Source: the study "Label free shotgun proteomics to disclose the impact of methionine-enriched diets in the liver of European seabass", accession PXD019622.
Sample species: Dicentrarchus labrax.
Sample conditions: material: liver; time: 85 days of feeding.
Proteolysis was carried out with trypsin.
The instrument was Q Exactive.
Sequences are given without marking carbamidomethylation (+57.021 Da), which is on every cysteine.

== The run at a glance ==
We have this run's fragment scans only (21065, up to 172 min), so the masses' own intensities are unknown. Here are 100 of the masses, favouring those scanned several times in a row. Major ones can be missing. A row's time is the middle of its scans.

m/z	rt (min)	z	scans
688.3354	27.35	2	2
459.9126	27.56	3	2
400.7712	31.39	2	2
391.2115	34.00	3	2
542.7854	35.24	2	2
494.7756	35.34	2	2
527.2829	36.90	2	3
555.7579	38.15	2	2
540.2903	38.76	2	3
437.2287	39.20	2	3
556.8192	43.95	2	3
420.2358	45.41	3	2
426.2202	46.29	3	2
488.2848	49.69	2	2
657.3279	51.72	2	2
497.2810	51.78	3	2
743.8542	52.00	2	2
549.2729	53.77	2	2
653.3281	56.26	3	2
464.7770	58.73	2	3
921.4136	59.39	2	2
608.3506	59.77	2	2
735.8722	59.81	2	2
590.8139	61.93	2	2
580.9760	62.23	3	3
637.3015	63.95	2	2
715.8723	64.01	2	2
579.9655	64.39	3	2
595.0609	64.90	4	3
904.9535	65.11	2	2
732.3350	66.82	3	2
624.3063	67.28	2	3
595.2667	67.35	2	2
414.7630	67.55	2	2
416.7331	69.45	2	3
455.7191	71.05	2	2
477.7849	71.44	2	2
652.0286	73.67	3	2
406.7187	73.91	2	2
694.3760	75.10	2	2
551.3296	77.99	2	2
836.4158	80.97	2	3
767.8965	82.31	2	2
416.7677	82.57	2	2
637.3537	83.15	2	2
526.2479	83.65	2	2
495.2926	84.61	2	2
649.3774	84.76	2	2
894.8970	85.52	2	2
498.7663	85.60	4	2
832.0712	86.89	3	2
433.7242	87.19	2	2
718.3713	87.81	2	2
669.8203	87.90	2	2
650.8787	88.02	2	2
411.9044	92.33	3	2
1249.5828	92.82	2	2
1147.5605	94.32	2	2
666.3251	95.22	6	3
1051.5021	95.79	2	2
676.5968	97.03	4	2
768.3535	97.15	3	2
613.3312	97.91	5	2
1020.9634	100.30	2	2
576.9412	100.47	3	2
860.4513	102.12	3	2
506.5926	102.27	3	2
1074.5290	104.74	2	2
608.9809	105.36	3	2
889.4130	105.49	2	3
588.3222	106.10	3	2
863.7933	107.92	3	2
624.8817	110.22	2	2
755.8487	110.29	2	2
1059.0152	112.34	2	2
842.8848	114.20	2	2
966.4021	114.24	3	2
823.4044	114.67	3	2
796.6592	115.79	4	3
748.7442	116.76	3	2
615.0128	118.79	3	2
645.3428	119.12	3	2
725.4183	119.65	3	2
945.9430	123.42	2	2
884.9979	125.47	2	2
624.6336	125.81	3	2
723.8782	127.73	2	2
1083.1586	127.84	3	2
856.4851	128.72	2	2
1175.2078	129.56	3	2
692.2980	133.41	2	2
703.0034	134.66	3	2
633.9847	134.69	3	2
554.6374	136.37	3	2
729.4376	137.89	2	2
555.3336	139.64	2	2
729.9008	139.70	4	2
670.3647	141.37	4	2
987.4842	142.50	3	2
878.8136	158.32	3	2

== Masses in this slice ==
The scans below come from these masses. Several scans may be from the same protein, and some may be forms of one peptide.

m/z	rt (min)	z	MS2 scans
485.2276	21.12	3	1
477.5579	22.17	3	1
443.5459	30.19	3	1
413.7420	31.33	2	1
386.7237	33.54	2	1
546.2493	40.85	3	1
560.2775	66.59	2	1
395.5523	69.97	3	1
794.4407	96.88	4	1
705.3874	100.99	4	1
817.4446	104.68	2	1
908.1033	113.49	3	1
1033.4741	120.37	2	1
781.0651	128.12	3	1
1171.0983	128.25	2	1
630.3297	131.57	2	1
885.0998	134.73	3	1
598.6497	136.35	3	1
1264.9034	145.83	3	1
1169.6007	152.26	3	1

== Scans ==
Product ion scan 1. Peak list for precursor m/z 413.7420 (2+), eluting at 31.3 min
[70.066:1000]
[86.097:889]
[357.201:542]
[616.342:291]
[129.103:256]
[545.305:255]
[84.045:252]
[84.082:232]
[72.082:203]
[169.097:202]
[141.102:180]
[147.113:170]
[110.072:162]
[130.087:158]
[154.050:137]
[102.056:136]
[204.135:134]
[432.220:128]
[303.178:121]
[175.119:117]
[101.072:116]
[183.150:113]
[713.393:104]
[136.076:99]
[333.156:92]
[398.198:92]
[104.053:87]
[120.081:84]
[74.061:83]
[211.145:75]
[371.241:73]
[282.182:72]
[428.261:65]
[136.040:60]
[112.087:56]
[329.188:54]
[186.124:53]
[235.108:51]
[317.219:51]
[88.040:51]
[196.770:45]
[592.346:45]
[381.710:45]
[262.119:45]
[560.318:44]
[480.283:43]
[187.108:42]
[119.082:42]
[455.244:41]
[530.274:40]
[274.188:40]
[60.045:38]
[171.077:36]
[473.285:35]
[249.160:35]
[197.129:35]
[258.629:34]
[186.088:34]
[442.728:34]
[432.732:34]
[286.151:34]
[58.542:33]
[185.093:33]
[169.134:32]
Assignment: LPAIEQR
Estimated confidence: 99%
Protein: Spectrin beta chain (sptbn2, A0A8C4DBY1)
Matched peaks:
175.12,y_1
303.18,y_2
432.22,y_3
545.31,y_4
616.34,y_5
713.39,y_6
357.20,y_6²⁺
211.15,b_2
282.18,b_3
286.15,y_2-NH3
183.15,a_2
141.10,PA-CO internal
169.10,PA internal
70.07,imm. P
84.05,imm. E-H2O
86.10,imm. L/I
101.07,imm. Q
102.06,imm. E
112.09,imm. R-NH3

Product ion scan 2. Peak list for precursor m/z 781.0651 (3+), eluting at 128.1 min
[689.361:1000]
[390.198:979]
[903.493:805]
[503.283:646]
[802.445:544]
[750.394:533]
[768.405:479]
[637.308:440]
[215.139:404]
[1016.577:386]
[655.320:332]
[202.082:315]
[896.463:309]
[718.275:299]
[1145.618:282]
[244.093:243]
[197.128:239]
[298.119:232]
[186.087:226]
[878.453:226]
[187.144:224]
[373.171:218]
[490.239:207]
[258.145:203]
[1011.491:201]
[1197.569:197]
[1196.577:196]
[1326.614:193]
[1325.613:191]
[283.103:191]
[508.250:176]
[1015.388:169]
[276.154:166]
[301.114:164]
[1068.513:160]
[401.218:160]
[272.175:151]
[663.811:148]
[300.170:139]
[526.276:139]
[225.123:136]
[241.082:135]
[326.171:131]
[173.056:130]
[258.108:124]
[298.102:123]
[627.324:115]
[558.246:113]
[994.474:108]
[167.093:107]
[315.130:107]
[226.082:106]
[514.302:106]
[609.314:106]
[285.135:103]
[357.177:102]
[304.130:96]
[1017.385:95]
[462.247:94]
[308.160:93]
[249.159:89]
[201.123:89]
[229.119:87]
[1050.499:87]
Assignment: ELQHFLQDGQELTLWINEK
Estimated confidence: 99%
Protein: Spectrin beta chain (sptbn2, A0A8C4DBY1)
Matched peaks:
276.15,y_2
390.20,y_3
503.28,y_4
689.36,y_5
802.45,y_6
903.49,y_7
1016.58,y_8
1145.62,y_9
508.25,b_4
655.32,b_5
768.41,b_6
896.46,b_7
1011.49,b_8
1068.51,b_9
1196.58,b_10
1325.61,b_11
258.15,y_2-H2O
373.17,y_3-NH3
225.12,b_2-H2O
490.24,b_4-H2O
637.31,b_5-H2O
750.39,b_6-H2O
878.45,b_7-H2O
1050.50,b_9-H2O
215.14,a_2
627.32,a_5
173.06,DG internal
186.09,GQ internal
244.09,QD internal
258.11,QE internal
272.18,LW-CO internal
285.14,HF internal
300.17,LW internal
301.11,QDG internal
315.13,GQE internal
357.18,LQD internal
401.22,TLW internal
514.30,LTLW internal
526.28,LQHF internal
1326.61,b_11 iso1

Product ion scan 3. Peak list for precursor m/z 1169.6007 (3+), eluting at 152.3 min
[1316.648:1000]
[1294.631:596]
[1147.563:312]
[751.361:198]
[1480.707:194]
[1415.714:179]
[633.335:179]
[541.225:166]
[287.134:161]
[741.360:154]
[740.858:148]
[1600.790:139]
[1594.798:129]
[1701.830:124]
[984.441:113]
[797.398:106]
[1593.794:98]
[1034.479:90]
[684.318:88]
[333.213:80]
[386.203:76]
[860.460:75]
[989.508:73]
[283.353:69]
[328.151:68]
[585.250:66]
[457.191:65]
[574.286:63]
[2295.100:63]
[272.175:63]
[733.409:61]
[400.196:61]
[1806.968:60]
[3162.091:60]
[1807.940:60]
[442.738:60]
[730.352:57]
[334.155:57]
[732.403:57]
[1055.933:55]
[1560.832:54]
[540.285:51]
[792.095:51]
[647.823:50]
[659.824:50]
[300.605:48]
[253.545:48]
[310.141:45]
Assignment: APGGEEPLPEGLFWLLVTGQVPTEEQVNWVSK
Estimated confidence: 95%
Protein: Citrate synthase (CS, A0A172EAL9)
Matched peaks:
333.21,y_3
633.34,y_5
732.40,y_6
860.46,y_7
989.51,y_8
1316.65,y_11
1415.71,y_12
1600.79,y_14
1701.83,y_15
541.23,b_6
751.36,b_8
1034.48,b_11
1147.56,b_12
1294.63,b_13
1480.71,b_14
1593.79,b_15
287.13,TGQ internal
310.14,PTE-H2O internal
328.15,PTE internal
334.16,FW internal
386.20,VTGQ internal
400.20,VNW internal
457.19,PTEE internal
585.25,PTEEQ internal
684.32,PTEEQV internal
730.35,PEGLFW internal
1594.80,b_15 iso1

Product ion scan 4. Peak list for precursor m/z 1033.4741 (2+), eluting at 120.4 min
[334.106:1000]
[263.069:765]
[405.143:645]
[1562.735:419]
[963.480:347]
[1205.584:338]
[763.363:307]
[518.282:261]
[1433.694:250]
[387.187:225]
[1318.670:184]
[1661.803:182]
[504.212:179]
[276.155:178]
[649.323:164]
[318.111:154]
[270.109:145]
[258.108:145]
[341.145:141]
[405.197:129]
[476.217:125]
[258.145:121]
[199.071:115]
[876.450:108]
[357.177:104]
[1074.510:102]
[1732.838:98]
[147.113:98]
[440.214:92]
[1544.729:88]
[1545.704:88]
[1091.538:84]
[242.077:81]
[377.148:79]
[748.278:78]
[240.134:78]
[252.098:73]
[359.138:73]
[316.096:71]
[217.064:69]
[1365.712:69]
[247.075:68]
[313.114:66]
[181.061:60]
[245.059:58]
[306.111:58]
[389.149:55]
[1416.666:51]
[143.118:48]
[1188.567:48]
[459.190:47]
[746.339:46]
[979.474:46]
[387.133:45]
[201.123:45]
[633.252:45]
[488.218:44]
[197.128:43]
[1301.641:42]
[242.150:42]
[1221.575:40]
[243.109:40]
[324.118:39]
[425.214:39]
Assignment: unknown

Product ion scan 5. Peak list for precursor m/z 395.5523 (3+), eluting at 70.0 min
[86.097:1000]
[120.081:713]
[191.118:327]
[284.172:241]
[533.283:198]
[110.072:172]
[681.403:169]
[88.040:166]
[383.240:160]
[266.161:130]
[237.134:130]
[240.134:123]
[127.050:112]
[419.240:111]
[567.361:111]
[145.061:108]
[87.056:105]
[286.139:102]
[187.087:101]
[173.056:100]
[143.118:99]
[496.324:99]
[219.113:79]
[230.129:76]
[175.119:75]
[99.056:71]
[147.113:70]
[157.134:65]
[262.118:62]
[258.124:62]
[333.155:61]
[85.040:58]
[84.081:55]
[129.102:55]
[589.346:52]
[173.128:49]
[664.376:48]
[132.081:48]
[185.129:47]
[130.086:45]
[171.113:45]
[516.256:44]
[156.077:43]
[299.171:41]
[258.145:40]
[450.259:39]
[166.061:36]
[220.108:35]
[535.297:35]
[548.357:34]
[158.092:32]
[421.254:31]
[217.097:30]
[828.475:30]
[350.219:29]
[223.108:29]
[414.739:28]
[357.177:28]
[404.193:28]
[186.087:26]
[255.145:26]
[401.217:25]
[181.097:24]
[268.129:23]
Assignment: DGLAFNAIVHK
Estimated confidence: 99%
Protein: Spectrin beta chain (sptbn2, A0A8C4DBY1)
Matched peaks:
147.11,y_1
284.17,y_2
383.24,y_3
496.32,y_4
567.36,y_5
681.40,y_6
828.48,y_7
414.74,y_7²⁺
450.26,y_8²⁺
173.06,b_2
286.14,b_3
357.18,b_4
129.10,y_1-H2O
130.09,y_1-NH3
266.16,y_2-H2O
664.38,y_6-NH3
268.13,b_3-H2O
88.04,a_1
145.06,a_2
258.15,a_3
143.12,GL-CO internal
157.13,LA-CO internal
158.09,NA-CO internal
171.11,GL internal
185.13,LA internal
186.09,NA internal
191.12,AF-CO internal
219.11,AF internal
237.13,VH internal
262.12,FN internal
299.17,NAI internal
333.16,AFN internal
350.22,IVH internal
404.19,AFNA internal
421.25,AIVH internal
84.08,imm. K-NH3
86.10,imm. L/I
87.06,imm. N
110.07,imm. H
120.08,imm. F

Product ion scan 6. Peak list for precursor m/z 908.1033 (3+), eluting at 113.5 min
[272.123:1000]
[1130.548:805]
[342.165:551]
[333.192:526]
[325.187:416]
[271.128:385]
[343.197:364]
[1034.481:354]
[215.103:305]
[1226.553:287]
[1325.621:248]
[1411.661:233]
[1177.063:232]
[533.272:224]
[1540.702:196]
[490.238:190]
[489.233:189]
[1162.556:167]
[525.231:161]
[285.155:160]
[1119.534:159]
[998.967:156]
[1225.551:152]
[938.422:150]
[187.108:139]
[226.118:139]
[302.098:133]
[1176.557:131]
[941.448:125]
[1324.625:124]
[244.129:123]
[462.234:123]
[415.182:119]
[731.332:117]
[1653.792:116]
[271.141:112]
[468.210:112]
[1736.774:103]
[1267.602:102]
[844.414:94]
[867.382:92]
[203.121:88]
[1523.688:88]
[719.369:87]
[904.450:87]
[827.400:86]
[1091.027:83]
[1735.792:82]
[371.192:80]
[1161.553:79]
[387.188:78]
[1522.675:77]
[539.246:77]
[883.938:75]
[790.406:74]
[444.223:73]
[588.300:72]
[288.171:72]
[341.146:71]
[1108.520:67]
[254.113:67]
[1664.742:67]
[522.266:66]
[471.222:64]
Assignment: VDGVNGLADDLIESGHPENASVAEWK
Estimated confidence: 99%
Protein: Spectrin beta chain (sptbn2, A0A8C4DBY1)
Matched peaks:
333.19,y_2
462.23,y_3
533.27,y_4
719.37,y_6
790.41,y_7
904.45,y_8
1130.55,y_10
1267.60,y_11
1324.63,y_12
1411.66,y_13
1540.70,y_14
1653.79,y_15
827.40,y_15²⁺
883.94,y_16²⁺
941.45,y_17²⁺
998.97,y_18²⁺
1034.48,y_19²⁺
1091.03,y_20²⁺
1119.53,y_21²⁺
1176.56,y_22²⁺
215.10,b_2
272.12,b_3
371.19,b_4
444.22,y_3-H2O
1522.68,y_14-H2O
1523.69,y_14-NH3
254.11,b_3-H2O
468.21,b_5-NH3
525.23,b_6-NH3
938.42,b_10-H2O
187.11,a_2
244.13,a_3
343.20,a_4
271.14,GVN internal
285.16,NGL internal
302.10,ADD internal
341.15,PEN internal
387.19,IESG internal
415.18,LADD internal
1177.06,y_22²⁺ iso1

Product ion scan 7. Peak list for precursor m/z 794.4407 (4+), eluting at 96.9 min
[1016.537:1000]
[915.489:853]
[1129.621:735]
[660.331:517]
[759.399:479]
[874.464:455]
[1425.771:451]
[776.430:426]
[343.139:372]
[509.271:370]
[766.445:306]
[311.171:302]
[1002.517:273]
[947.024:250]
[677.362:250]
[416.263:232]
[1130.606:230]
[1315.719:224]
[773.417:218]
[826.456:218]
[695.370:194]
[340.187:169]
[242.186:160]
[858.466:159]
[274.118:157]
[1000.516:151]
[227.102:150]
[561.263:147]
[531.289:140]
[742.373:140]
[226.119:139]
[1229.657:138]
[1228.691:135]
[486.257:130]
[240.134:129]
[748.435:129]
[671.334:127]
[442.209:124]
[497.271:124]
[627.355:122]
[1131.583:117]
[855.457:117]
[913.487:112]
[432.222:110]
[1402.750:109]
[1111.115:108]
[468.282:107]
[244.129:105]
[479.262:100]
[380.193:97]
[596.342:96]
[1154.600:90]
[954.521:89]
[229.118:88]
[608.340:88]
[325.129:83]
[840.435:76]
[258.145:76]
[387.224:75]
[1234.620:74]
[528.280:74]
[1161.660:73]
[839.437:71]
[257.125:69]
Assignment: IDKEGQALVAEKPELKPVVQQTLEDLQR
Estimated confidence: 99%
Protein: Spectrin beta chain (sptbn2, A0A8C4DBY1)
Matched peaks:
416.26,y_3
531.29,y_4
660.33,y_5
773.42,y_6
874.46,y_7
1002.52,y_8
1229.66,y_10
1425.77,y_12
947.02,y_16²⁺
1111.12,y_19²⁺
229.12,b_2
486.26,b_4
671.33,b_6
742.37,b_7
855.46,b_8
954.52,b_9
1154.60,b_11
340.19,b_3-NH3
257.13,GQA internal
468.28,KPEL internal

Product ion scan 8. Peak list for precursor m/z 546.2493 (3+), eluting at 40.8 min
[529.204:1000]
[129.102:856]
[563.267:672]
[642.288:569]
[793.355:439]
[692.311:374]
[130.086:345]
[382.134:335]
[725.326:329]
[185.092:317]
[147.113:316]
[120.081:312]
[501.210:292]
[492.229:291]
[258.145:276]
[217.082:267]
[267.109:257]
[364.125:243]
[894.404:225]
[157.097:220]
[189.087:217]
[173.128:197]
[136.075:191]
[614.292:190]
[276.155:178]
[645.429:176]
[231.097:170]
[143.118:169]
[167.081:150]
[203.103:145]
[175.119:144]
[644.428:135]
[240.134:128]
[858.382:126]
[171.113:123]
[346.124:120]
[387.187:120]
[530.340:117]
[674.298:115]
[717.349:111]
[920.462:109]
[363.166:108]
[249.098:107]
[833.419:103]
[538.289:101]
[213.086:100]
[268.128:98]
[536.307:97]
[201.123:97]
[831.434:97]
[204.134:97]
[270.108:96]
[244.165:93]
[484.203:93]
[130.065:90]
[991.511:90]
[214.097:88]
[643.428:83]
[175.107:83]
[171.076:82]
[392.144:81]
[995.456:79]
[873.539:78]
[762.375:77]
Assignment: HEDFLTTTEASEEK
Estimated confidence: 99%
Protein: Spectrin beta chain (sptbn2, A0A8C4DBY1)
Matched peaks:
147.11,y_1
276.16,y_2
203.10,y_3²⁺
492.23,y_4
563.27,y_5
692.31,y_6
793.36,y_7
894.40,y_8
995.46,y_9
267.11,b_2
382.13,b_3
529.20,b_4
642.29,b_5
129.10,y_1-H2O
130.09,y_1-NH3
258.15,y_2-H2O
387.19,y_3-H2O
674.30,y_6-H2O
249.10,b_2-H2O
364.13,b_3-H2O
725.33,b_6-H2O
363.17,b_6-H2O²⁺
501.21,a_4
614.29,a_5
189.09,SE-CO internal
213.09,TE-H2O internal
217.08,SE internal
231.10,TE internal
346.12,SEE internal
392.14,EDF internal
120.08,imm. F

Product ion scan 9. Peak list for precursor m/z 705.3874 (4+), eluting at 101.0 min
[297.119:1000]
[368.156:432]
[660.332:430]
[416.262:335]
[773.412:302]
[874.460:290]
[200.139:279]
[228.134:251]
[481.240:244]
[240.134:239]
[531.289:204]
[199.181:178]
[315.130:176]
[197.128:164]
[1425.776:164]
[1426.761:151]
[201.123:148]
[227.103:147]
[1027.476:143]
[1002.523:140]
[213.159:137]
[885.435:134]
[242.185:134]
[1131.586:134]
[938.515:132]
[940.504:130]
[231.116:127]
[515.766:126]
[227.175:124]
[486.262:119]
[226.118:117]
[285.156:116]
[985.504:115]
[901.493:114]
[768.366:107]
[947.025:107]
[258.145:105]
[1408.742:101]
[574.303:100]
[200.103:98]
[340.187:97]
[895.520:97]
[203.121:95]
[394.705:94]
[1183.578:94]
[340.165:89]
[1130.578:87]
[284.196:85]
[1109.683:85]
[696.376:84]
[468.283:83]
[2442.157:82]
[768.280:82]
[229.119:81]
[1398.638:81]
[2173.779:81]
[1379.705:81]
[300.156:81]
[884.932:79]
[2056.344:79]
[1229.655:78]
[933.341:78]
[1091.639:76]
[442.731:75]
Compared with scan 7, this peptide measures about 356.21 Da lighter. Shared peaks include scan 7's y_4, y_5, y_6, y_7, y_8, y_10, y_12 and y_16²⁺. Moved by the same mass: that scan's b_6 to 315.13 (b_3 here).
Assignment: EGQALVAEKPELKPVVQQTLEDLQR
Estimated confidence: 90%
Protein: Spectrin beta chain (sptbn2, A0A8C4DBY1)
Matched peaks:
416.26,y_3
531.29,y_4
660.33,y_5
773.41,y_6
874.46,y_7
1002.52,y_8
1130.58,y_9
1229.66,y_10
1425.78,y_12
947.03,y_16²⁺
315.13,b_3
985.50,y_8-NH3
1408.74,y_12-NH3
938.52,y_16-NH3²⁺
297.12,b_3-H2O
368.16,b_4-H2O
481.24,b_5-H2O
197.13,PV internal
200.10,QA internal
200.14,VQ-CO internal
201.12,DL-CO internal
213.16,LV internal
227.10,PE internal
228.13,VQ internal
229.12,DL internal
240.13,EK-H2O internal
242.19,LK internal
258.15,EK internal
284.20,ALV internal
300.16,VAE internal
340.19,PEL internal
468.28,KPEL internal

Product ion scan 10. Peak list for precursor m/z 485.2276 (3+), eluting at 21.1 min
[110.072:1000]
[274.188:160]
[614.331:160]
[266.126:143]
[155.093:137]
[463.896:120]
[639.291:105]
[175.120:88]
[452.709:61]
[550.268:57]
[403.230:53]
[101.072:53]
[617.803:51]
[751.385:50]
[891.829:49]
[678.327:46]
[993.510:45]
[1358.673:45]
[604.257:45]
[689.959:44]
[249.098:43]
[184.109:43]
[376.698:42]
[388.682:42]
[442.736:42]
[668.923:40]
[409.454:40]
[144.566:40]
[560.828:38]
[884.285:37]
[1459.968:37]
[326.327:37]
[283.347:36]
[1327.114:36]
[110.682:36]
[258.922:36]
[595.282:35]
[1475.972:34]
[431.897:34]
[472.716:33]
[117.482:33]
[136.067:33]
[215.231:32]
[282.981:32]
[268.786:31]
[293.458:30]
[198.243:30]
Assignment: HQMLEHQM(ox)EVR
Estimated confidence: 99%
Protein: Spectrin beta chain (sptbn2, A0A8C4DBY1)
Matched peaks:
175.12,y_1
274.19,y_2
403.23,y_3
550.27,y_4
678.33,y_5
472.72,y_7²⁺
266.13,b_2
639.29,b_5
388.68,b_6²⁺
452.71,b_7²⁺
614.33,y_5-CH4SO
751.39,y_6-CH4SO
993.51,y_8-CH4SO
249.10,b_2-NH3
463.90,prec-CH4SO³⁺
101.07,imm. Q
110.07,imm. H

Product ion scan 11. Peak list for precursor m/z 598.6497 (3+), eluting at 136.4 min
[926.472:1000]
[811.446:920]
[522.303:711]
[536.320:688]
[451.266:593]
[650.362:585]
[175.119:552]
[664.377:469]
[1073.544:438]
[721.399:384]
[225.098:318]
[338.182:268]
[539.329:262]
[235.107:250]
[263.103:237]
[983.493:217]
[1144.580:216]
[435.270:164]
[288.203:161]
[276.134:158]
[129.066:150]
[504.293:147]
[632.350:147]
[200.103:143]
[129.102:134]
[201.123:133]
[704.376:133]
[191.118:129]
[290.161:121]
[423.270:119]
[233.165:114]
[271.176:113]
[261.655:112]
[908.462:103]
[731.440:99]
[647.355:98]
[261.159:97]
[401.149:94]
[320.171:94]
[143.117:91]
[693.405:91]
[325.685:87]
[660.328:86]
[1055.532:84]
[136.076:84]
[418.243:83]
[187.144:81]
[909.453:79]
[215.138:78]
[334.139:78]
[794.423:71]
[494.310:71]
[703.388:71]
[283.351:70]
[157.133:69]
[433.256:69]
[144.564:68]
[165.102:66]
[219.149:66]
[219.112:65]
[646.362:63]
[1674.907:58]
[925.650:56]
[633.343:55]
Assignment: HSLLAQAFDFQTFLR
Estimated confidence: 99%
Protein: Spectrin beta chain (sptbn2, A0A8C4DBY1)
Matched peaks:
175.12,y_1
288.20,y_2
435.27,y_3
536.32,y_4
664.38,y_5
811.45,y_6
926.47,y_7
1073.54,y_8
1144.58,y_9
225.10,b_2
338.18,b_3
451.27,b_4
522.30,b_5
261.66,b_5²⁺
650.36,b_6
325.69,b_6²⁺
721.40,b_7
983.49,b_9
271.18,y_2-NH3
418.24,y_3-NH3
646.36,y_5-H2O
647.36,y_5-NH3
794.42,y_6-NH3
908.46,y_7-H2O
909.45,y_7-NH3
1055.53,y_8-H2O
320.17,b_3-H2O
433.26,b_4-H2O
504.29,b_5-H2O
632.35,b_6-H2O
703.39,b_7-H2O
704.38,b_7-NH3
423.27,a_4
494.31,a_5
693.41,a_7
191.12,AF-CO internal
200.10,AQ internal
201.12,SL internal
219.11,AF internal
233.17,FL-CO internal
235.11,FD-CO internal
261.16,FL internal
263.10,FD internal
276.13,FQ internal
334.14,AFD internal

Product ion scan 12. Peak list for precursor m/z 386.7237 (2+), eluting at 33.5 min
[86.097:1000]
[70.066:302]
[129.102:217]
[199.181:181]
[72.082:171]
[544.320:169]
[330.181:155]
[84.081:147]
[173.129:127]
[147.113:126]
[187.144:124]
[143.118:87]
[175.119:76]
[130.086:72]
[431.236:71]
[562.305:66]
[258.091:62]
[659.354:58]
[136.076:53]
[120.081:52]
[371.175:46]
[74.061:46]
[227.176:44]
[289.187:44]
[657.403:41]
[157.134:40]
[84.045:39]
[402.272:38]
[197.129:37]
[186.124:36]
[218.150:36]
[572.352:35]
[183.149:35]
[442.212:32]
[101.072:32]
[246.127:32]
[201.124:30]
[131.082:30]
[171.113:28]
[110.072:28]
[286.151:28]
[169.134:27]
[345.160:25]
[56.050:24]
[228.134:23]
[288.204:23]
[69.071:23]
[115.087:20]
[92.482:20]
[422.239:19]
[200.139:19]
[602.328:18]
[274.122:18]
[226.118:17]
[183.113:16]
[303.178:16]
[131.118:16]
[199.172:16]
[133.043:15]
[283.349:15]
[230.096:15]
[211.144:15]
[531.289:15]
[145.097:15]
Assignment: LPCIAAK
Estimated confidence: 99%
Protein: Citrate synthase (CS, A0A172EAL9)
Matched peaks:
147.11,y_1
218.15,y_2
289.19,y_3
402.27,y_4
562.31,y_5
659.35,y_6
330.18,y_6²⁺
211.14,b_2
371.18,b_3
129.10,y_1-H2O
130.09,y_1-NH3
200.14,y_2-H2O
201.12,y_2-NH3
183.15,a_2
230.10,PC-CO internal
246.13,CI-CO internal
258.09,PC internal
274.12,CI internal
345.16,CIA internal
442.21,PCIA internal
70.07,imm. P
84.08,imm. K-NH3
86.10,imm. L/I
133.04,imm. C(cam)

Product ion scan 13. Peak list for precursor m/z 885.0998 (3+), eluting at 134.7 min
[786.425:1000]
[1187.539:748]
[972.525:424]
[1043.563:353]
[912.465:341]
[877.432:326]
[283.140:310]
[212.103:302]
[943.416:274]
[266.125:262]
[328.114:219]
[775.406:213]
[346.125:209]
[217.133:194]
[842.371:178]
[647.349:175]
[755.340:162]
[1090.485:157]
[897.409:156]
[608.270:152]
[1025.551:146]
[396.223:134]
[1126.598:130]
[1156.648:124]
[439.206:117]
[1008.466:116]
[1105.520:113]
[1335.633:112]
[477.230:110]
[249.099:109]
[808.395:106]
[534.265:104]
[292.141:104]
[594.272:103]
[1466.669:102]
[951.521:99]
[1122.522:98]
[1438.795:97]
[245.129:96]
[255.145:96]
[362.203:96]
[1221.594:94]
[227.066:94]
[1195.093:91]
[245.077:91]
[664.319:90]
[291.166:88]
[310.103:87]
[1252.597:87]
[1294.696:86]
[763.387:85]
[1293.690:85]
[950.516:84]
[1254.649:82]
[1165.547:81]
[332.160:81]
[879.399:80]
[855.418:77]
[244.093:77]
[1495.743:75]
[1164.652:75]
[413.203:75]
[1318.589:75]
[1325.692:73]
Assignment: HQTLEQALEDYAQTIHQLANSSR
Estimated confidence: 99%
Protein: Spectrin beta chain (sptbn2, A0A8C4DBY1)
Matched peaks:
534.27,y_5
647.35,y_6
775.41,y_7
912.47,y_8
1025.55,y_9
1126.60,y_10
1254.65,y_11
1325.69,y_12
266.13,b_2
808.40,b_7
1165.55,b_10
332.16,y_3-NH3
249.10,b_2-NH3

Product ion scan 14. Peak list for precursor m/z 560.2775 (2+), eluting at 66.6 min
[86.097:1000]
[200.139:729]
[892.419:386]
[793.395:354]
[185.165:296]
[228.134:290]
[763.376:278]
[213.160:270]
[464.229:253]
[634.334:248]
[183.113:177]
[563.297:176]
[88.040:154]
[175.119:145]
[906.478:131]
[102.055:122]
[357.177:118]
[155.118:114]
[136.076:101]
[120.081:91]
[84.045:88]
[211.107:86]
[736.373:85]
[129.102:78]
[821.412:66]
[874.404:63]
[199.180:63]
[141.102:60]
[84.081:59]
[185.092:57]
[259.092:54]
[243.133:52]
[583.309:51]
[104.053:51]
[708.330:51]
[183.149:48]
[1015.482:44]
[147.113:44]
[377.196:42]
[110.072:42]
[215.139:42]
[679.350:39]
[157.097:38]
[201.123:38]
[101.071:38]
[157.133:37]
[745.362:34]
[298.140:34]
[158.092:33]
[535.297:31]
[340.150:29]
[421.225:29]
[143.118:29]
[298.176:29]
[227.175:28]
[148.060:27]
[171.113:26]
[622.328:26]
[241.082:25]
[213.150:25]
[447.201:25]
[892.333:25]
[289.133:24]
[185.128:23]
Assignment: NLEEAVSAMR
Estimated confidence: 99%
Protein: Collagen alpha-2(VI) chain (LOC127365708, A0A8C4HKA0)
Matched peaks:
175.12,y_1
377.20,y_3
464.23,y_4
563.30,y_5
634.33,y_6
763.38,y_7
892.42,y_8
228.13,b_2
357.18,b_3
158.09,y_1-NH3
289.13,y_2-NH3
447.20,y_4-NH3
745.36,y_7-H2O
874.40,y_8-H2O
211.11,b_2-NH3
340.15,b_3-NH3
200.14,a_2
143.12,AV-CO internal
171.11,AV internal
215.14,LE-CO internal
241.08,EE-H2O internal
243.13,LE internal
259.09,EE internal
84.05,imm. E-H2O
86.10,imm. L/I
102.06,imm. E
104.05,imm. M

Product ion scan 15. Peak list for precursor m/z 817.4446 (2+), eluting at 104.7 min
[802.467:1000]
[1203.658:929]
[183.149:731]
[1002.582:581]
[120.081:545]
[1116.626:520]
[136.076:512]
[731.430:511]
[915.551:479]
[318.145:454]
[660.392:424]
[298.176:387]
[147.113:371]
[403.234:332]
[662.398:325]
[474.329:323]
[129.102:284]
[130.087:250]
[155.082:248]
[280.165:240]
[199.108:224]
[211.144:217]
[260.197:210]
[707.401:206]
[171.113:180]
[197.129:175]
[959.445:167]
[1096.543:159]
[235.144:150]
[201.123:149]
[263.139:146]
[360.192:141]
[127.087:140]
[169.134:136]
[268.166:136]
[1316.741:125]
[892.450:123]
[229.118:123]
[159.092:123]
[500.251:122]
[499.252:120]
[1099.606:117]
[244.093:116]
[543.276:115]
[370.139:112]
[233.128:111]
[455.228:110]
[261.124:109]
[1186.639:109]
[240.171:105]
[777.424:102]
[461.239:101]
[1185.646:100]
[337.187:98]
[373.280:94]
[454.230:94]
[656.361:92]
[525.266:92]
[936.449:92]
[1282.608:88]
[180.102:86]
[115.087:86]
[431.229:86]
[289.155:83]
Assignment: YGPLSNSIAAGETLIK
Estimated confidence: 99%
Protein: Spectrin beta chain (sptbn2, A0A8C4DBY1)
Matched peaks:
147.11,y_1
260.20,y_2
373.28,y_3
474.33,y_4
660.39,y_6
731.43,y_7
802.47,y_8
915.55,y_9
1002.58,y_10
1116.63,y_11
1203.66,y_12
1316.74,y_13
707.40,y_14²⁺
318.15,b_3
431.23,b_4
129.10,y_1-H2O
130.09,y_1-NH3
1099.61,y_11-NH3
1185.65,y_12-H2O
1186.64,y_12-NH3
500.25,b_5-H2O
403.23,a_4
127.09,GP-CO internal
155.08,GP internal
183.15,PL-CO internal
201.12,LS internal
211.14,PL internal
268.17,GPL internal
280.17,PLS-H2O internal
298.18,PLS internal
499.25,PLSNS internal
136.08,imm. Y

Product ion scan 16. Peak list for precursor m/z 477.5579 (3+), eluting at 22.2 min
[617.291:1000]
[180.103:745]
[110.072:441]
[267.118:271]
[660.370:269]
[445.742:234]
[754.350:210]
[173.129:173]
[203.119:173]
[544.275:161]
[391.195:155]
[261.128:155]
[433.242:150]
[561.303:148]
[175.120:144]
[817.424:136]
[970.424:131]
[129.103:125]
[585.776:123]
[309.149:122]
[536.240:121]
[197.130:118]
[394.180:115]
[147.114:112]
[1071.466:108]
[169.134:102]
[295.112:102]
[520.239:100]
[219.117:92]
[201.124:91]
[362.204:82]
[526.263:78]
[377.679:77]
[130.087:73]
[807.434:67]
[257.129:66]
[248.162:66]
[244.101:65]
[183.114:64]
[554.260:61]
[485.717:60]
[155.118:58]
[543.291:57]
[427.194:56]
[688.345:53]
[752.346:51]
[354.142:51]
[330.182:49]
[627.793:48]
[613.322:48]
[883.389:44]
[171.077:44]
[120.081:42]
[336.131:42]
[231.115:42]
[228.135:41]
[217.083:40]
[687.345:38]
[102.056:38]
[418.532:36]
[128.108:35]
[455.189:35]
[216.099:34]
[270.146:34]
Assignment: LM(ox)VTSEHPESER
Estimated confidence: 99%
Protein: Spectrin beta chain (sptbn2, A0A8C4DBY1)
Matched peaks:
175.12,y_1
391.20,y_3
520.24,y_4
617.29,y_5
309.15,y_5²⁺
754.35,y_6
377.68,y_6²⁺
883.39,y_7
970.42,y_8
485.72,y_8²⁺
1071.47,y_9
536.24,y_9²⁺
585.78,y_10²⁺
261.13,b_2
197.13,b_2-CH4SO
613.32,b_6-CH4SO
336.13,SEH-H2O internal
354.14,SEH internal
455.19,TSEH internal
102.06,imm. E
110.07,imm. H

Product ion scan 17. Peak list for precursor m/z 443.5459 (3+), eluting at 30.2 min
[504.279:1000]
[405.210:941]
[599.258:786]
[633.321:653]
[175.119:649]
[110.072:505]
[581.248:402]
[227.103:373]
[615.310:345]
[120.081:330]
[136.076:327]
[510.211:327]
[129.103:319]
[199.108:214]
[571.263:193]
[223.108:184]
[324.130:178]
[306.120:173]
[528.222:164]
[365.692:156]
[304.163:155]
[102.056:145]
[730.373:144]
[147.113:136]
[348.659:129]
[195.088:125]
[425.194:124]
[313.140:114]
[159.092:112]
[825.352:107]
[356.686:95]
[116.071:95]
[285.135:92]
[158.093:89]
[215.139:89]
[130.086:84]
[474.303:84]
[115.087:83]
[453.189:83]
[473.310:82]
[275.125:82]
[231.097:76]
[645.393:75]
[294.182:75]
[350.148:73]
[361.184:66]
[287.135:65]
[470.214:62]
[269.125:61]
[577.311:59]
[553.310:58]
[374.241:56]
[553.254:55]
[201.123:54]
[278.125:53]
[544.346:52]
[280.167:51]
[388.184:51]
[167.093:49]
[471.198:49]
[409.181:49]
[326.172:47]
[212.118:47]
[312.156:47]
Assignment: EGHFGAPEVTER
Estimated confidence: 99%
Protein: Spectrin beta chain (sptbn2, A0A8C4DBY1)
Matched peaks:
175.12,y_1
304.16,y_2
405.21,y_3
504.28,y_4
633.32,y_5
730.37,y_6
365.69,y_6²⁺
324.13,b_3
471.20,b_4
528.22,b_5
599.26,b_6
348.66,b_7²⁺
825.35,b_8
158.09,y_1-NH3
287.14,y_2-NH3
388.18,y_3-NH3
615.31,y_5-H2O
356.69,y_6-H2O²⁺
306.12,b_3-H2O
453.19,b_4-H2O
510.21,b_5-H2O
581.25,b_6-H2O
102.06,a_1
571.26,a_6
167.09,GH-CO internal
195.09,GH internal
199.11,PE-CO internal
201.12,VT internal
227.10,PE internal
231.10,TE internal
285.14,HF internal
326.17,PEV internal
110.07,imm. H
120.08,imm. F

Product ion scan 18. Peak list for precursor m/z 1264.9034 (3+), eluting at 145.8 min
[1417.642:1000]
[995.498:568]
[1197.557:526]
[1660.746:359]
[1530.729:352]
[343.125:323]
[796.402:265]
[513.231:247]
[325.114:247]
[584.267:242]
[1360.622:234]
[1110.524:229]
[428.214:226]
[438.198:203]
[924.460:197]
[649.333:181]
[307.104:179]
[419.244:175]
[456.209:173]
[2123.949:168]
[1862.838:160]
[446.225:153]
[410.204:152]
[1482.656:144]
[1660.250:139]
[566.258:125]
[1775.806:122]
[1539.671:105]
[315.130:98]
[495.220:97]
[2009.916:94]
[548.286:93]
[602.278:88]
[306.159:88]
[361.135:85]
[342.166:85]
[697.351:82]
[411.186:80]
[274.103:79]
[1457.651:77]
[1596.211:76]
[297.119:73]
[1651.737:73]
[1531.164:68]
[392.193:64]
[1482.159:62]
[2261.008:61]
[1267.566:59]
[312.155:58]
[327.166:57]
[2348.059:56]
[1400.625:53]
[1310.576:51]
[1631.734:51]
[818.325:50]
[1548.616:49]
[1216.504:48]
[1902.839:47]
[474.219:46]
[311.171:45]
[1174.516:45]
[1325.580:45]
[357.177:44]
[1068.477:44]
Assignment: EGSSIGAIDSNLDWSHNFSNMLGYSDAQFTELMR
Estimated confidence: 99%
Protein: Citrate synthase (CS, A0A172EAL9)
Matched peaks:
306.16,y_2
419.24,y_3
548.29,y_4
649.33,y_5
796.40,y_6
924.46,y_7
995.50,y_8
1110.52,y_9
1197.56,y_10
1360.62,y_11
1417.64,y_12
1530.73,y_13
1775.81,y_15
1862.84,y_16
2009.92,y_17
2123.95,y_18
2261.01,y_19
2348.06,y_20
1174.52,y_20²⁺
1267.57,y_21²⁺
1482.16,y_25²⁺
1539.67,y_26²⁺
1596.21,y_27²⁺
1631.73,y_28²⁺
1660.25,y_29²⁺
274.10,b_3
361.14,b_4
474.22,b_5
602.28,b_7
1400.63,y_12-NH3
1531.16,y_26-NH3²⁺
343.13,b_4-H2O
456.21,b_5-H2O
513.23,b_6-H2O
584.27,b_7-H2O
697.35,b_8-H2O
1651.74,b_16-H2O
446.23,a_5
315.13,DAQ internal
357.18,GAID internal
1482.66,y_25²⁺ iso1
1660.75,y_29²⁺ iso1

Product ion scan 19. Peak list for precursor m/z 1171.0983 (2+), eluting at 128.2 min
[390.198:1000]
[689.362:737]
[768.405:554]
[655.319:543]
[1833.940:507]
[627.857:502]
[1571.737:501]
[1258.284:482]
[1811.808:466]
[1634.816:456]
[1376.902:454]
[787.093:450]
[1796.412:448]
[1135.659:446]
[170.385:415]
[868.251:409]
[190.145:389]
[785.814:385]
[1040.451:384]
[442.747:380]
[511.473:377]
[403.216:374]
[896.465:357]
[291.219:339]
Same neutral mass as scan 2, in a different charge state and at about the same time. The peaks in common include that scan's b_5, b_6, b_7, y_3 and y_5.
Assignment: ELQHFLQDGQELTLWINEK
Estimated confidence: 90%
Protein: Spectrin beta chain (sptbn2, A0A8C4DBY1)
Matched peaks:
390.20,y_3
689.36,y_5
1833.94,y_15
655.32,b_5
768.41,b_6
896.47,b_7
1634.82,b_14-H2O

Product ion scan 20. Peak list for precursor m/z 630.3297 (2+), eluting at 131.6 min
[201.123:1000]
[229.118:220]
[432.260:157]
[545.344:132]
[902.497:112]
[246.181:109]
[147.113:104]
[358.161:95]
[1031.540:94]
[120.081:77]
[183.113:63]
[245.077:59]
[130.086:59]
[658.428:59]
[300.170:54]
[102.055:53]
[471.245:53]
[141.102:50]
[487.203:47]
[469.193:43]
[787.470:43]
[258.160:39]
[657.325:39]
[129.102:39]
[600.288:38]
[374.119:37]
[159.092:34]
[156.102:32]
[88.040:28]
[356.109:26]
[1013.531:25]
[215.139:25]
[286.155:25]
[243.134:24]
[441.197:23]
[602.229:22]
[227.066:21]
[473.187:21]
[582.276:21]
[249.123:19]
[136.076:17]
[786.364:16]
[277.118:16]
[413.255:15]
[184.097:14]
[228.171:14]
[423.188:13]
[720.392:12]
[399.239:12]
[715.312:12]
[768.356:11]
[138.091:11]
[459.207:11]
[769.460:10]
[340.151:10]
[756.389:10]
Assignment: DLEDEILWVK
Estimated confidence: 99%
Protein: Spectrin beta chain (sptbn2, A0A8C4DBY1)
Matched peaks:
147.11,y_1
246.18,y_2
432.26,y_3
545.34,y_4
658.43,y_5
787.47,y_6
902.50,y_7
1031.54,y_8
229.12,b_2
358.16,b_3
473.19,b_4
602.23,b_5
715.31,b_6
129.10,y_1-H2O
130.09,y_1-NH3
228.17,y_2-H2O
769.46,y_6-H2O
1013.53,y_8-H2O
340.15,b_3-H2O
88.04,a_1
201.12,a_2
215.14,LE-CO internal
227.07,ED-H2O internal
243.13,LE internal
245.08,ED internal
258.16,WV-CO internal
286.16,WV internal
300.17,LW internal
356.11,EDE-H2O internal
374.12,EDE internal
399.24,LWV internal
413.26,ILW internal
471.25,DEIL internal
487.20,LEDE internal
102.06,imm. E
159.09,imm. W

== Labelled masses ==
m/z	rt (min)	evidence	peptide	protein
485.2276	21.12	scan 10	HQMLEHQM(ox)EVR	sptbn2
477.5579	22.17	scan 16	LM(ox)VTSEHPESER	sptbn2
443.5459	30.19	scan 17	EGHFGAPEVTER	sptbn2
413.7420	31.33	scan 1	LPAIEQR	sptbn2
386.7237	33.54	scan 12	LPCIAAK	Citrate synthase (A0A172EAL9)
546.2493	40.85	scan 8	HEDFLTTTEASEEK	sptbn2
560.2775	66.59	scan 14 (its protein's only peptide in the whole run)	NLEEAVSAMR	Collagen alpha-2(VI) chain (A0A8C4HKA0) (rests on one peptide)
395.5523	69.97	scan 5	DGLAFNAIVHK	sptbn2
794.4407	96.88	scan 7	IDKEGQALVAEKPELKPVVQQTLEDLQR	sptbn2
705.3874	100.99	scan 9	EGQALVAEKPELKPVVQQTLEDLQR	sptbn2
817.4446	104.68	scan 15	YGPLSNSIAAGETLIK	sptbn2
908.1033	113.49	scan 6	VDGVNGLADDLIESGHPENASVAEWK	sptbn2
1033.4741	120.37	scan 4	unassigned	-
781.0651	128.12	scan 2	ELQHFLQDGQELTLWINEK	sptbn2
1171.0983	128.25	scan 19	ELQHFLQDGQELTLWINEK	sptbn2
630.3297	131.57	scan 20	DLEDEILWVK	sptbn2
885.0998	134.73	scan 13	HQTLEQALEDYAQTIHQLANSSR	sptbn2
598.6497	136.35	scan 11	HSLLAQAFDFQTFLR	sptbn2
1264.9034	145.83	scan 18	EGSSIGAIDSNLDWSHNFSNMLGYSDAQFTELMR	Citrate synthase (A0A172EAL9)
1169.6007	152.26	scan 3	APGGEEPLPEGLFWLLVTGQVPTEEQVNWVSK	Citrate synthase (A0A172EAL9)

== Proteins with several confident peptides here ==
- Scans 1, 2, 5, 6, 7, 8, 9, 10, 11, 13, 15, 16, 17, 19 and 20: 14 peptides of Spectrin beta chain (sptbn2, A0A8C4DBY1). These scans cover residues 242-252, 729-756, 862-868, 1200-1214, 1249-1262, 1314-1332, 1371-1398, 1460-1470, 1531-1540, 1671-1705 and 1792-1817 of its 2388 residues.
- Scans 3, 12 and 18: 3 peptides of Citrate synthase (CS, A0A172EAL9). These scans cover residues 111-142, 212-218 and 226-259 of its 469 residues.